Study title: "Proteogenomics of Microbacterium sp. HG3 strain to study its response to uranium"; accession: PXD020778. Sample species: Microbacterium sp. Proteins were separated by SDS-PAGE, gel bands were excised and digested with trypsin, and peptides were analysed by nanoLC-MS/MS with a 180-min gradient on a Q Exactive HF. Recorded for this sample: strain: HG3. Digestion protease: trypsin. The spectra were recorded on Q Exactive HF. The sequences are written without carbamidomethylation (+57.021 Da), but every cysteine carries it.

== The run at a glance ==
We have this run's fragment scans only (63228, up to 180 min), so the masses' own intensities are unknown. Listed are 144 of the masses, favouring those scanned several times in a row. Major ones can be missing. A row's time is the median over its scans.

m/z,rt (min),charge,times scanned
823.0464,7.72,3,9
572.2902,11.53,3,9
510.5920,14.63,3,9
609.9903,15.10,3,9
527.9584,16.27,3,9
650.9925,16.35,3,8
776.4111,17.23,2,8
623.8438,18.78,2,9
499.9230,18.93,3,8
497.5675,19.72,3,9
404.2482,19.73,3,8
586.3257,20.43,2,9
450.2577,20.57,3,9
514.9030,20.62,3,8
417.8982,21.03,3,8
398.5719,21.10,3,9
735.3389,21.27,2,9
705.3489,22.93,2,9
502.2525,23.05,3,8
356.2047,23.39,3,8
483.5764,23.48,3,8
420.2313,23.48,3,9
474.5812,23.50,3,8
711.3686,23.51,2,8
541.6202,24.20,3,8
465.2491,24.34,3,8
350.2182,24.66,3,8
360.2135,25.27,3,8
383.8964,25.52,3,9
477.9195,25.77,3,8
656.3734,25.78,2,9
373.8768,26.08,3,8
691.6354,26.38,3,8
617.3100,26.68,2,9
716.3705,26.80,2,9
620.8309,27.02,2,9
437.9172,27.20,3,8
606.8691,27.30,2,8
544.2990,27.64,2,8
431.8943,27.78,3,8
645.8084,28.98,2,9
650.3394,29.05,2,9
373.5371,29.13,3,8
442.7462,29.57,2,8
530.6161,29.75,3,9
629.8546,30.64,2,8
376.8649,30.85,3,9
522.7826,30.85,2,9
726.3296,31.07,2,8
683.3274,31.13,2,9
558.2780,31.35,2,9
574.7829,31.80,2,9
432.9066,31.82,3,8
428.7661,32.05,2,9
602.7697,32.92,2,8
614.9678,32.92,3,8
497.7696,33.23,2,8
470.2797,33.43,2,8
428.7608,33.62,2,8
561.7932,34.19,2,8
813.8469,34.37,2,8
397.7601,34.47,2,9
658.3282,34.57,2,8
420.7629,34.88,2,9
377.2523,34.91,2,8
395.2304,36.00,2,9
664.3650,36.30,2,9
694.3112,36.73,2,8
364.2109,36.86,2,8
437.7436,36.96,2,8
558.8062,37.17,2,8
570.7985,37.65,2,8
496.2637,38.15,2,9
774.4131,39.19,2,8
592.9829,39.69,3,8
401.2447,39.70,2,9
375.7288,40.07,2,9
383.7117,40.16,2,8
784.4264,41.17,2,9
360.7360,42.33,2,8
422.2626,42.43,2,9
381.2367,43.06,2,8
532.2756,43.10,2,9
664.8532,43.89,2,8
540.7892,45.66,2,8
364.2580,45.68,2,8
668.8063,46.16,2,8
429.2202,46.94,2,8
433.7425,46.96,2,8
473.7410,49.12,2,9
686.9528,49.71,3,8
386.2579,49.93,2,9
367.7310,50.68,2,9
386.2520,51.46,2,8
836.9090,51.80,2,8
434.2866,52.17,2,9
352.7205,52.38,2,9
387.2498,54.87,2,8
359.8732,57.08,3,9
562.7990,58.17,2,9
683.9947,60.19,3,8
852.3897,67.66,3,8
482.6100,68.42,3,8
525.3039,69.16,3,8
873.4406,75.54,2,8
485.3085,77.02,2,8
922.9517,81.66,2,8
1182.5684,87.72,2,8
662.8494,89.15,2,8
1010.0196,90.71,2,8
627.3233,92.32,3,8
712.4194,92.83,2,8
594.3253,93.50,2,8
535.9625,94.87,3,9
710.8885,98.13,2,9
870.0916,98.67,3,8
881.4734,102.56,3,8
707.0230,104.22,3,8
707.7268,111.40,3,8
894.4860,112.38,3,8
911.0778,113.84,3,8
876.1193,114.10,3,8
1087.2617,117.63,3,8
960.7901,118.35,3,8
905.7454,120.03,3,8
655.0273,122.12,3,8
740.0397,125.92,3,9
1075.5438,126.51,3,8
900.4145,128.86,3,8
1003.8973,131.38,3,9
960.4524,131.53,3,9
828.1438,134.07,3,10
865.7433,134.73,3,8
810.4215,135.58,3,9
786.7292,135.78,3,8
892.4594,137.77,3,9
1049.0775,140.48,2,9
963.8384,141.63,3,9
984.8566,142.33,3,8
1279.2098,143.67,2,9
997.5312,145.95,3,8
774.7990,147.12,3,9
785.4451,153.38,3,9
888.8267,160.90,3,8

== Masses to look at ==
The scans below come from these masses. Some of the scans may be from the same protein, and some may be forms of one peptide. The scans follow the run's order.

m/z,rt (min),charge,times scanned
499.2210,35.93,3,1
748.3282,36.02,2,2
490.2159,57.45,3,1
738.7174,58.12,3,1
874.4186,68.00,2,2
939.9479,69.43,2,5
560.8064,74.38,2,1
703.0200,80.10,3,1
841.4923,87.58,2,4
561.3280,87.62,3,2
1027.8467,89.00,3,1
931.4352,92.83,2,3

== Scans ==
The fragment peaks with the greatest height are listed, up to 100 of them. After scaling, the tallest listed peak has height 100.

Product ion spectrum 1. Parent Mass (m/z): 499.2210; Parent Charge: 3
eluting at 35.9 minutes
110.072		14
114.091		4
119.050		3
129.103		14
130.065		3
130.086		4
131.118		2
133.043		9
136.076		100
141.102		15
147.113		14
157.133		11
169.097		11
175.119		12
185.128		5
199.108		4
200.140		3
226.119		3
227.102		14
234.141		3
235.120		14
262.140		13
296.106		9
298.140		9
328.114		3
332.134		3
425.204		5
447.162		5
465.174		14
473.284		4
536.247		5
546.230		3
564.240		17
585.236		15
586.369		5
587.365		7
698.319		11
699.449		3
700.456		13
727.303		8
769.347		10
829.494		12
Marked peaks:
m/z 147.11: y1 +K
m/z 262.14: y2 +D
m/z 425.20: y3 +Y
m/z 585.24: y4 +C
m/z 698.32: y5 +L
m/z 769.35: y6 +A
m/z 235.12: b2 +HP
m/z 465.17: b4 +DD
m/z 564.24: b5 +V
m/z 727.30: b6 +Y
m/z 129.10: y1-H2O
m/z 130.09: y1-NH3
m/z 332.13: b3-H2O
m/z 447.16: b4-H2O
m/z 546.23: b5-H2O
m/z 536.25: a5
m/z 157.13: int(AL-CO)
m/z 185.13: int(AL)
m/z 328.11: int(PDD)
m/z 110.07: Imm-H
m/z 133.04: Imm-C(cam)
m/z 136.08: Imm-Y
Suggested sequence: HPDDVYALCYDK (0.99)
Protein: Alpha/beta fold hydrolase (PWF71_07475, A0AAJ5VE28, Microbacterium maritypicum)
Probably co-isolated: APEIIAQVR/2 at m/z 498.80, with b2 169.10, y1 175.12, b3 298.14, y4 473.28, y5 586.37, y6 699.45

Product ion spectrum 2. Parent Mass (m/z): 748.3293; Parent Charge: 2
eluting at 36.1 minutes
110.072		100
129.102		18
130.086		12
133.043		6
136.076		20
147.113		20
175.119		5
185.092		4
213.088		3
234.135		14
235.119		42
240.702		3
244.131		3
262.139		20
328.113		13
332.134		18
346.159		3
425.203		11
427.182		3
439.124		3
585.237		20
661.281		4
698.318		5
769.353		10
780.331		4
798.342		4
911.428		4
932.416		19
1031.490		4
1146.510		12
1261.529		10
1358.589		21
The same neutral mass as scan 1, at another charge and at about the same time. Recurring here: scan 1's b2, y1, y2, y3, y4, y5 and y6.
Marked peaks:
m/z 147.11: y1 +K
m/z 262.14: y2 +D
m/z 425.20: y3 +Y
m/z 585.24: y4 +C
m/z 698.32: y5 +L
m/z 769.35: y6 +A
m/z 932.42: y7 +Y
m/z 1031.49: y8 +V
m/z 1146.51: y9 +D
m/z 1261.53: y10 +D
m/z 1358.59: y11 +P
m/z 235.12: b2 +HP
m/z 798.34: b7
m/z 911.43: b8 +L
m/z 129.10: y1-H2O
m/z 130.09: y1-NH3
m/z 244.13: y2-H2O
m/z 332.13: b3-H2O
m/z 780.33: b7-H2O
m/z 185.09: int(PD-CO)
m/z 213.09: int(PD)
m/z 328.11: int(PDD)
m/z 427.18: int(PDDV)
m/z 661.28: int(PDDVYA)
m/z 110.07: Imm-H
m/z 133.04: Imm-C(cam)
m/z 136.08: Imm-Y
Suggested sequence: HPDDVYALCYDK (0.99)
Protein: Alpha/beta fold hydrolase (PWF71_07475, A0AAJ5VE28, Microbacterium maritypicum)

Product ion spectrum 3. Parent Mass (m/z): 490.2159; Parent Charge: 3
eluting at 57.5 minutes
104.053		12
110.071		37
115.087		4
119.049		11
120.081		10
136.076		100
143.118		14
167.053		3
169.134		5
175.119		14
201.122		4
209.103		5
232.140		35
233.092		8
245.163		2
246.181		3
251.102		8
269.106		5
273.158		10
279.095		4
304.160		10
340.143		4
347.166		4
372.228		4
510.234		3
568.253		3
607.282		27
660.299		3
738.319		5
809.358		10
Marked peaks:
m/z 175.12: y1 +R
m/z 232.14: y2 +G
m/z 347.17: y3 +D
m/z 510.23: y4 +Y
m/z 607.28: y5 +P
m/z 738.32: y6 +M
m/z 809.36: y7 +A
m/z 279.10: b2 +YD
m/z 251.10: a2
m/z 209.10: int(HA)
m/z 269.11: int(MH)
m/z 340.14: int(MHA)
m/z 104.05: Imm-M
m/z 110.07: Imm-H
m/z 136.08: Imm-Y
Suggested sequence: YDLMHAMPYDGR (0.99)
Protein: Alpha/beta fold hydrolase (PWF71_07475, A0AAJ5VE28, Microbacterium maritypicum)

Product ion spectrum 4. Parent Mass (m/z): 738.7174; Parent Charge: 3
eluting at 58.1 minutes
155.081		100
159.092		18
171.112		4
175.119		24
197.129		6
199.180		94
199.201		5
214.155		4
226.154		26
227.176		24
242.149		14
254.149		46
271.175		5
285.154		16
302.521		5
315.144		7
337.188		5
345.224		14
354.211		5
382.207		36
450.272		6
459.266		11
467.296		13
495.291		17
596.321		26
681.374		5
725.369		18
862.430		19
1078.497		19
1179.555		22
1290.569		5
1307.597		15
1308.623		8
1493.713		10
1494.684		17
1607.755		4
Marked peaks:
m/z 175.12: y1 +R
m/z 345.22: y3 +GL
m/z 459.27: y4 +N
m/z 596.32: y5 +H
m/z 725.37: y6 +E
m/z 862.43: y7 +H
m/z 1078.50: y9 +SE
m/z 1179.56: y10 +T
m/z 1307.60: y11 +Q
m/z 1493.71: y12 +W
m/z 227.18: b2 +LL
m/z 271.18: y2-NH3
m/z 1290.57: y11-NH3
m/z 199.18: a2
m/z 155.08: int(PG)
m/z 171.11: int(GL)
m/z 214.16: int(QL-CO)
m/z 242.15: int(QL)
m/z 254.15: int(PGV)
m/z 285.15: int(GVQ)
m/z 315.14: int(WQ)
m/z 382.21: int(PGVQ)
m/z 495.29: int(PGVQL)
m/z 681.37: int(PGVQLW)
m/z 159.09: Imm-W
Suggested sequence: LLPGVQLWQTSEHEHNGLR (0.75); LIPGVQLWQTSEHEHNGLR (0.25)
Protein: Alpha/beta fold hydrolase (PWF71_07475, A0AAJ5VE28, Microbacterium maritypicum)

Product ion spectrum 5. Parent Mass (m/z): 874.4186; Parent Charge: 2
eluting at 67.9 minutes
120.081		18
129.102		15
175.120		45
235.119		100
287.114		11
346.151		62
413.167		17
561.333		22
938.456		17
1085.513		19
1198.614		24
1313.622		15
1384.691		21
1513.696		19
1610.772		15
Marked peaks:
m/z 175.12: y1 +R
m/z 561.33: y5
m/z 938.46: y8 +FDD
m/z 1085.51: y9 +F
m/z 1198.61: y10 +I
m/z 1313.62: y11 +D
m/z 1384.69: y12 +A
m/z 1513.70: y13 +E
m/z 1610.77: y14 +P
m/z 235.12: b2 +HP
m/z 346.15: b3-H2O
m/z 413.17: int(PEAD)
m/z 120.08: Imm-F
Suggested sequence: HPEADIFFDDVTVSR (0.70); HPEADLFFDDVTVSR (0.30)
Protein: FHA domain-containing protein (NMQ05_07060, A0ACD4B9E2, Microbacterium maritypicum)

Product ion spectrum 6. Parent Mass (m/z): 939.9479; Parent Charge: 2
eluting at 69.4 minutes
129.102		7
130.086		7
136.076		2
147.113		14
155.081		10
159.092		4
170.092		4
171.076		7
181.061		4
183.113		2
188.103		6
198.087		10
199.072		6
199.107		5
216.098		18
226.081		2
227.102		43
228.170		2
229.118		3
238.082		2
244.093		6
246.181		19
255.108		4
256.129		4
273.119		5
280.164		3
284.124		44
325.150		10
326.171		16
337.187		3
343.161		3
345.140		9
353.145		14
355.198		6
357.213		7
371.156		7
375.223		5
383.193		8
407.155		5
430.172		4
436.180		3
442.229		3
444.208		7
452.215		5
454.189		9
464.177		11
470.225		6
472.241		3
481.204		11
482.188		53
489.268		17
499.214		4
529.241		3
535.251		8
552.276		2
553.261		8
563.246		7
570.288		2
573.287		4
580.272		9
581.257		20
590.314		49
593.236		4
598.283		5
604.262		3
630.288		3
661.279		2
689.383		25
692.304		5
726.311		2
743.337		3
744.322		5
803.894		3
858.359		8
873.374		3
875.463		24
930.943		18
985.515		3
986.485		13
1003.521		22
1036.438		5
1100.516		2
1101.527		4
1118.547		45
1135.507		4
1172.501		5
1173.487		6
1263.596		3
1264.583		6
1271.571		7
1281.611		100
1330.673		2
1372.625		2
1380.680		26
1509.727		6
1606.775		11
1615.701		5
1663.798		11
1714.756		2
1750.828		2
Marked peaks:
m/z 147.11: y1 +K
m/z 246.18: y2 +V
m/z 375.22: y3 +E
m/z 489.27: y4 +N
m/z 590.31: y5 +T
m/z 689.38: y6 +V
m/z 875.46: y7 +W
m/z 1003.52: y8 +Q
m/z 1118.55: y9 +D
m/z 1281.61: y10 +Y
m/z 1380.68: y11 +V
m/z 1509.73: y12 +E
m/z 1606.78: y13 +P
m/z 803.89: y13²⁺
m/z 1663.80: y14 +G
m/z 1750.83: y15 +S
m/z 216.10: b2 +QS
m/z 273.12: b3 +G
m/z 499.21: b5 +PE
m/z 598.28: b6 +V
m/z 129.10: y1-H2O
m/z 130.09: y1-NH3
m/z 228.17: y2-H2O
m/z 357.21: y3-H2O
m/z 472.24: y4-NH3
m/z 573.29: y5-NH3
m/z 985.52: y8-H2O
m/z 986.49: y8-NH3
m/z 1101.53: y9-NH3
m/z 1263.60: y10-H2O
m/z 1264.58: y10-NH3
m/z 198.09: b2-H2O
m/z 199.07: b2-NH3
m/z 255.11: b3-H2O
m/z 353.15: b4-NH3
m/z 481.20: b5-H2O
m/z 482.19: b5-NH3
m/z 580.27: b6-H2O
m/z 581.26: b6-NH3
m/z 743.34: b7-H2O
m/z 744.32: b7-NH3
m/z 858.36: b8-H2O
m/z 1172.50: b10-H2O
m/z 1173.49: b10-NH3
m/z 1271.57: b11-H2O
m/z 1372.63: b12-H2O
m/z 1615.70: b14-H2O
m/z 1714.76: b15-H2O
m/z 188.10: a2
m/z 570.29: a6
m/z 930.94: prec-H2O²⁺
m/z 155.08: int(GP)
m/z 199.11: int(PE-CO)
m/z 227.10: int(PE)
m/z 229.12: int(EV)
m/z 244.09: int(DQ)
m/z 284.12: int(GPE)
m/z 325.15: int(NEV-H2O)
m/z 326.17: int(PEV)
m/z 343.16: int(NEV)
m/z 345.14: int(TNE)
m/z 371.16: int(SGPE)
m/z 383.19: int(GPEV)
m/z 407.16: int(YDQ)
m/z 430.17: int(DQW)
m/z 444.21: int(VTNE)
m/z 529.24: int(DQWV)
m/z 593.24: int(YDQW)
m/z 604.26: int(PEVYD)
m/z 136.08: Imm-Y
m/z 159.09: Imm-W
Suggested sequence: QSGPEVYDQWVTNEVK (0.99)

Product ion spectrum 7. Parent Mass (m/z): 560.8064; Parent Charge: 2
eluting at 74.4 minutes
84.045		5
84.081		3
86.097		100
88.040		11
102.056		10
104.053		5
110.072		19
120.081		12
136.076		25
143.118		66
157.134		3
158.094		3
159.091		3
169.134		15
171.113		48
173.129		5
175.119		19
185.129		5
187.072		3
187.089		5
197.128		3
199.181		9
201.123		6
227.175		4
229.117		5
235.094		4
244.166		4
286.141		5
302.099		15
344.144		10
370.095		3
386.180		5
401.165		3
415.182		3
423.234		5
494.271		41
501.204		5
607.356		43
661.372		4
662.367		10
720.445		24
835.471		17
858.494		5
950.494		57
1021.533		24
Marked peaks:
m/z 175.12: y1 +R
m/z 423.23: y3 +TF
m/z 494.27: y4 +A
m/z 607.36: y5 +L
m/z 720.45: y6 +L
m/z 835.47: y7 +D
m/z 950.49: y8 +D
m/z 1021.53: y9 +A
m/z 171.11: b2 +VA
m/z 286.14: b3 +D
m/z 401.17: b4 +D
m/z 158.09: y1-NH3
m/z 143.12: a2
m/z 157.13: int(LA-CO)
m/z 185.13: int(LA)
m/z 187.07: int(AD)
m/z 199.18: int(LL-CO)
m/z 201.12: int(DL-CO)
m/z 227.18: int(LL)
m/z 229.12: int(DL)
m/z 302.10: int(ADD)
m/z 344.14: int(DDL)
m/z 415.18: int(ADDL)
m/z 86.10: Imm-L/I
m/z 88.04: Imm-D
m/z 120.08: Imm-F
Suggested sequence: VADDLLATFR (0.99)
Protein: ATP-binding cassette domain-containing protein (NMQ05_00715, A0ACD4B6Q0, Microbacterium maritypicum)

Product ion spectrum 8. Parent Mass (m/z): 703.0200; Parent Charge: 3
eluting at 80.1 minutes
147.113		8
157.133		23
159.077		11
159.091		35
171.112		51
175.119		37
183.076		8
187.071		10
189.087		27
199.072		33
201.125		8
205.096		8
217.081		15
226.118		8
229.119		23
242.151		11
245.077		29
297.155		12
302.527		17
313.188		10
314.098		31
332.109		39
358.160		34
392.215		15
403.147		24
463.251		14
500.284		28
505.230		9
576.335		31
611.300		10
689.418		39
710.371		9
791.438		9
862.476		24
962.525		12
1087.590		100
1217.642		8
Marked peaks:
m/z 175.12: y1 +R
m/z 500.28: y4 +PID
m/z 791.44: y6 +YK
m/z 862.48: y7 +A
m/z 1087.59: y9 +PQ
m/z 217.08: b2 +DT
m/z 332.11: b3 +D
m/z 403.15: b4 +A
m/z 199.07: b2-H2O
m/z 314.10: b3-H2O
m/z 189.09: a2
m/z 159.08: int(DA-CO)
m/z 187.07: int(DA)
m/z 201.13: int(ID-CO)
m/z 226.12: int(PQ)
m/z 229.12: int(ID)
m/z 245.08: int(DE)
m/z 297.16: int(PQA)
m/z 358.16: int(IDE)
m/z 505.23: int(FIDE)
Suggested sequence: DTDAFIDEIPQAYKPIDR (0.90)
Protein: 3'-phosphate/5'-hydroxy nucleic acid ligase (MTE01_04840, A0A4Y3QHZ6, Microbacterium testaceum)

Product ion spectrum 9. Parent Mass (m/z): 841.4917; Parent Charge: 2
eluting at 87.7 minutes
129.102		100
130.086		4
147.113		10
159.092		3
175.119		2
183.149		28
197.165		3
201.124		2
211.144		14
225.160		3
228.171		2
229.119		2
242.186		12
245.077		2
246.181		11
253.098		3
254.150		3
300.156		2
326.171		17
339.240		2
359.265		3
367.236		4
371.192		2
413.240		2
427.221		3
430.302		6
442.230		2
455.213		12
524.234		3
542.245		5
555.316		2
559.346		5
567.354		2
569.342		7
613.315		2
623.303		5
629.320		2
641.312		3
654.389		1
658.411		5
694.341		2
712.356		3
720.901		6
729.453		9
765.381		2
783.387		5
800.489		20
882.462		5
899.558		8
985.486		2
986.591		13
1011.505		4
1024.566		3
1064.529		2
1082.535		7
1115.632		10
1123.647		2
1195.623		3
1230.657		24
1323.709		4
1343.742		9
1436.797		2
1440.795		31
Marked peaks:
m/z 147.11: y1 +K
m/z 246.18: y2 +V
m/z 359.27: y3 +I
m/z 430.30: y4 +A
m/z 559.35: y5 +E
m/z 658.41: y6 +V
m/z 729.45: y7 +A
m/z 800.49: y8 +A
m/z 899.56: y9 +V
m/z 986.59: y10 +S
m/z 1115.63: y11 +E
m/z 1230.66: y12 +D
m/z 1343.74: y13 +L
m/z 1440.80: y14 +P
m/z 720.90: y14²⁺
m/z 242.19: b2 +LK
m/z 339.24: b3 +P
m/z 567.35: b5 +LD
m/z 1024.57: b10
m/z 1323.71: b13 +VEA
m/z 1436.80: b14 +I
m/z 129.10: y1-H2O
m/z 130.09: y1-NH3
m/z 228.17: y2-H2O
m/z 225.16: b2-NH3
m/z 183.15: int(PL-CO)
m/z 201.12: int(LD-CO)
m/z 211.14: int(PL)
m/z 229.12: int(LD)
m/z 245.08: int(DE)
m/z 300.16: int(AVE)
m/z 326.17: int(PLD)
m/z 371.19: int(AAVE)
m/z 413.24: int(VEAI)
m/z 455.21: int(PLDE)
m/z 542.25: int(PLDES)
m/z 641.31: int(PLDESV)
Suggested sequence: LKPLDESVAAVEAIVK (0.99)

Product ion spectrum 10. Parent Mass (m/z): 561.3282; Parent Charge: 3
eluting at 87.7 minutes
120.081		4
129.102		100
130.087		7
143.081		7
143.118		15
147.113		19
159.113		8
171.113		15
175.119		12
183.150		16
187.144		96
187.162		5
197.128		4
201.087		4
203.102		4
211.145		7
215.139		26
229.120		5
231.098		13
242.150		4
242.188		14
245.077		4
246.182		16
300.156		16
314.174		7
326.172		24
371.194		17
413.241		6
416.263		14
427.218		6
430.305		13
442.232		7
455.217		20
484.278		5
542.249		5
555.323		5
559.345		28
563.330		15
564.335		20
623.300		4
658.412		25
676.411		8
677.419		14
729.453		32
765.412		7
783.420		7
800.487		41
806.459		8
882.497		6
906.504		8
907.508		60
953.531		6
Same neutral mass as scan 9, in a different charge state and at about the same time. The peaks in common include scan 9's b2, y1, y2, y4, y5, y6, y7 and y8.
Marked peaks:
m/z 147.11: y1 +K
m/z 246.18: y2 +V
m/z 430.31: y4 +AI
m/z 559.35: y5 +E
m/z 658.41: y6 +V
m/z 729.45: y7 +A
m/z 800.49: y8 +A
m/z 242.19: b2 +LK
m/z 783.42: b7
m/z 882.50: b8 +V
m/z 953.53: b9 +A
m/z 129.10: y1-H2O
m/z 130.09: y1-NH3
m/z 765.41: b7-H2O
m/z 555.32: prec-H2O³⁺
m/z 242.15: int(VAA)
m/z 300.16: int(AVE)
m/z 314.17: int(EAI)
m/z 326.17: int(PLD)
m/z 371.19: int(AAVE)
m/z 413.24: int(VEAI)
m/z 455.22: int(PLDE)
m/z 542.25: int(PLDES)
Suggested sequence: LKPLDESVAAVEAIVK (0.99)
Probably co-isolated: TLTELFGLAR/2 at m/z 560.82, with y1 175.12, b2 215.14, y4 416.26, y5 563.33, y6 676.41, y8 906.50

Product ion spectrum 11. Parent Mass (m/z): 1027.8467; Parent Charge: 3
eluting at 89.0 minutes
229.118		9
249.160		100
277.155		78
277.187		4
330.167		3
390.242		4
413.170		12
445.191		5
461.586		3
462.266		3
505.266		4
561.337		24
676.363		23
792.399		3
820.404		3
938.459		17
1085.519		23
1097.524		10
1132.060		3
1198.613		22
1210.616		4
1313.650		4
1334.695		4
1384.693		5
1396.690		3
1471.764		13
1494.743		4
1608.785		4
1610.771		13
Marked peaks:
m/z 462.27: y4
m/z 561.34: y5 +V
m/z 676.36: y6 +D
m/z 938.46: y8 +FD
m/z 1085.52: y9 +F
m/z 1198.61: y10 +I
m/z 1313.65: y11 +D
m/z 1610.77: y14 +PEA
m/z 277.16: b2 +YL
m/z 390.24: b3 +L
m/z 505.27: b4 +D
m/z 820.40: b7 +TDV
m/z 1334.70: b12
m/z 1471.76: b13 +H
m/z 249.16: a2
m/z 229.12: int(LD)
m/z 330.17: int(LDT)
m/z 413.17: int(PEAD)
m/z 445.19: int(LDTD)
Suggested sequence: YLLDTDVTTVGRHPEADIFFDDVTVSR (0.70); YLLDTDVTTVGRHPEADLFFDDVTVSR (0.30)
Protein: FHA domain-containing protein (NMQ05_07060, A0ACD4B9E2, Microbacterium maritypicum)

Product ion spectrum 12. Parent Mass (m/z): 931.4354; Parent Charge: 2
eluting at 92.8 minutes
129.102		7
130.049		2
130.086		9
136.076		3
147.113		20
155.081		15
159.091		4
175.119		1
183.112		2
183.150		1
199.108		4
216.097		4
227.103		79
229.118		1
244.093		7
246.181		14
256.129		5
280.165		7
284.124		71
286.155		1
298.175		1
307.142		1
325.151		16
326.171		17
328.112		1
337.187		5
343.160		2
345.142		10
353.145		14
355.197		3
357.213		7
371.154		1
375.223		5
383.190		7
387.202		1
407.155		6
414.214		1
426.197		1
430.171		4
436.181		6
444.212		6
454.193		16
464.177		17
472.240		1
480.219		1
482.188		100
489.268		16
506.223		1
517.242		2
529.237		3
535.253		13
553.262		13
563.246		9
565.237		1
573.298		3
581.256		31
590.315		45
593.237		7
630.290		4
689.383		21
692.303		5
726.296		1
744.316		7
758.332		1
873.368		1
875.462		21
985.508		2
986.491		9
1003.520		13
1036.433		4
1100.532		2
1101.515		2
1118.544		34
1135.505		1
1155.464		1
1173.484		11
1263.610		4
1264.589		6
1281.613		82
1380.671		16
Relative to scan 6, the neutral mass is about 17.03 Da lighter. Recurring here: scan 6's y4, y5, y6, y7, y8, y9, y10 and y11. Moved by the same mass: scan 6's b5 to 482.19, b6 to 581.26.
Marked peaks:
m/z 147.11: y1 +K
m/z 246.18: y2 +V
m/z 375.22: y3 +E
m/z 489.27: y4 +N
m/z 590.32: y5 +T
m/z 689.38: y6 +V
m/z 875.46: y7 +W
m/z 1003.52: y8 +Q
m/z 1118.54: y9 +D
m/z 1281.61: y10 +Y
m/z 1380.67: y11 +V
m/z 353.15: b4
m/z 482.19: b5 +E
m/z 581.26: b6 +V
m/z 744.32: b7 +Y
m/z 1173.48: b10 +DQW
m/z 129.10: y1-H2O
m/z 130.09: y1-NH3
m/z 357.21: y3-H2O
m/z 472.24: y4-NH3
m/z 985.51: y8-H2O
m/z 986.49: y8-NH3
m/z 1100.53: y9-H2O
m/z 1101.52: y9-NH3
m/z 1263.61: y10-H2O
m/z 1264.59: y10-NH3
m/z 464.18: b5-H2O
m/z 563.25: b6-H2O
m/z 1155.46: b10-H2O
m/z 325.15: a4
m/z 454.19: a5
m/z 553.26: a6
m/z 155.08: int(GP)
m/z 199.11: int(PE-CO)
m/z 216.10: int(TN)
m/z 227.10: int(PE)
m/z 229.12: int(EV)
m/z 244.09: int(DQ)
m/z 284.12: int(GPE)
m/z 286.16: int(WV)
m/z 326.17: int(PEV)
m/z 343.16: int(NEV)
m/z 345.14: int(TNE)
m/z 371.15: int(SGPE)
m/z 383.19: int(GPEV)
m/z 387.20: int(WVT)
m/z 407.16: int(YDQ)
m/z 414.21: int(QWV)
m/z 430.17: int(DQW)
m/z 444.21: int(VTNE)
m/z 506.22: int(VYDQ)
m/z 529.24: int(DQWV)
m/z 593.24: int(YDQW)
m/z 136.08: Imm-Y
m/z 159.09: Imm-W
Suggested sequence: (-17.03)-QSGPEVYDQWVTNEVK (0.99)

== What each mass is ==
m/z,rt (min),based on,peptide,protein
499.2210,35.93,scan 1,HPDDVYALCYDK,Alpha/beta fold hydrolase (A0AAJ5VE28)
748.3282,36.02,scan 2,HPDDVYALCYDK,Alpha/beta fold hydrolase (A0AAJ5VE28)
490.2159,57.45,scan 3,YDLMHAMPYDGR,Alpha/beta fold hydrolase (A0AAJ5VE28)
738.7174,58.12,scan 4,LLPGVQLWQTSEHEHNGLR (I or L uncertain),Alpha/beta fold hydrolase (A0AAJ5VE28)
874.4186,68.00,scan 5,HPEADIFFDDVTVSR (I or L uncertain),FHA domain-containing protein (A0ACD4B9E2)
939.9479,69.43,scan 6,QSGPEVYDQWVTNEVK,-
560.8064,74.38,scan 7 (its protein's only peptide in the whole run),VADDLLATFR,ATP-binding cassette domain-containing protein (A0ACD4B6Q0) (rests on one peptide)
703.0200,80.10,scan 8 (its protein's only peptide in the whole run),DTDAFIDEIPQAYKPIDR,3'-phosphate/5'-hydroxy nucleic acid ligase (A0A4Y3QHZ6) (rests on one peptide)
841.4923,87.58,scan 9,LKPLDESVAAVEAIVK,-
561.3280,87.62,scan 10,LKPLDESVAAVEAIVK,-
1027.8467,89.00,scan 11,YLLDTDVTTVGRHPEADIFFDDVTVSR (I or L uncertain),FHA domain-containing protein (A0ACD4B9E2)
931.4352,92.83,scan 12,(-17.03)-QSGPEVYDQWVTNEVK,-

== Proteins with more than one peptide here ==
- Scans 1, 2, 3 and 4: 3 peptides of Alpha/beta fold hydrolase (PWF71_07475, A0AAJ5VE28, Microbacterium maritypicum). These scans cover residues 178-189, 264-275 and 381-399 of its 417 residues.
- Scans 5 and 11: 2 peptides of FHA domain-containing protein (NMQ05_07060, A0ACD4B9E2, Microbacterium maritypicum). These scans cover residues 73-99 of its 161 residues.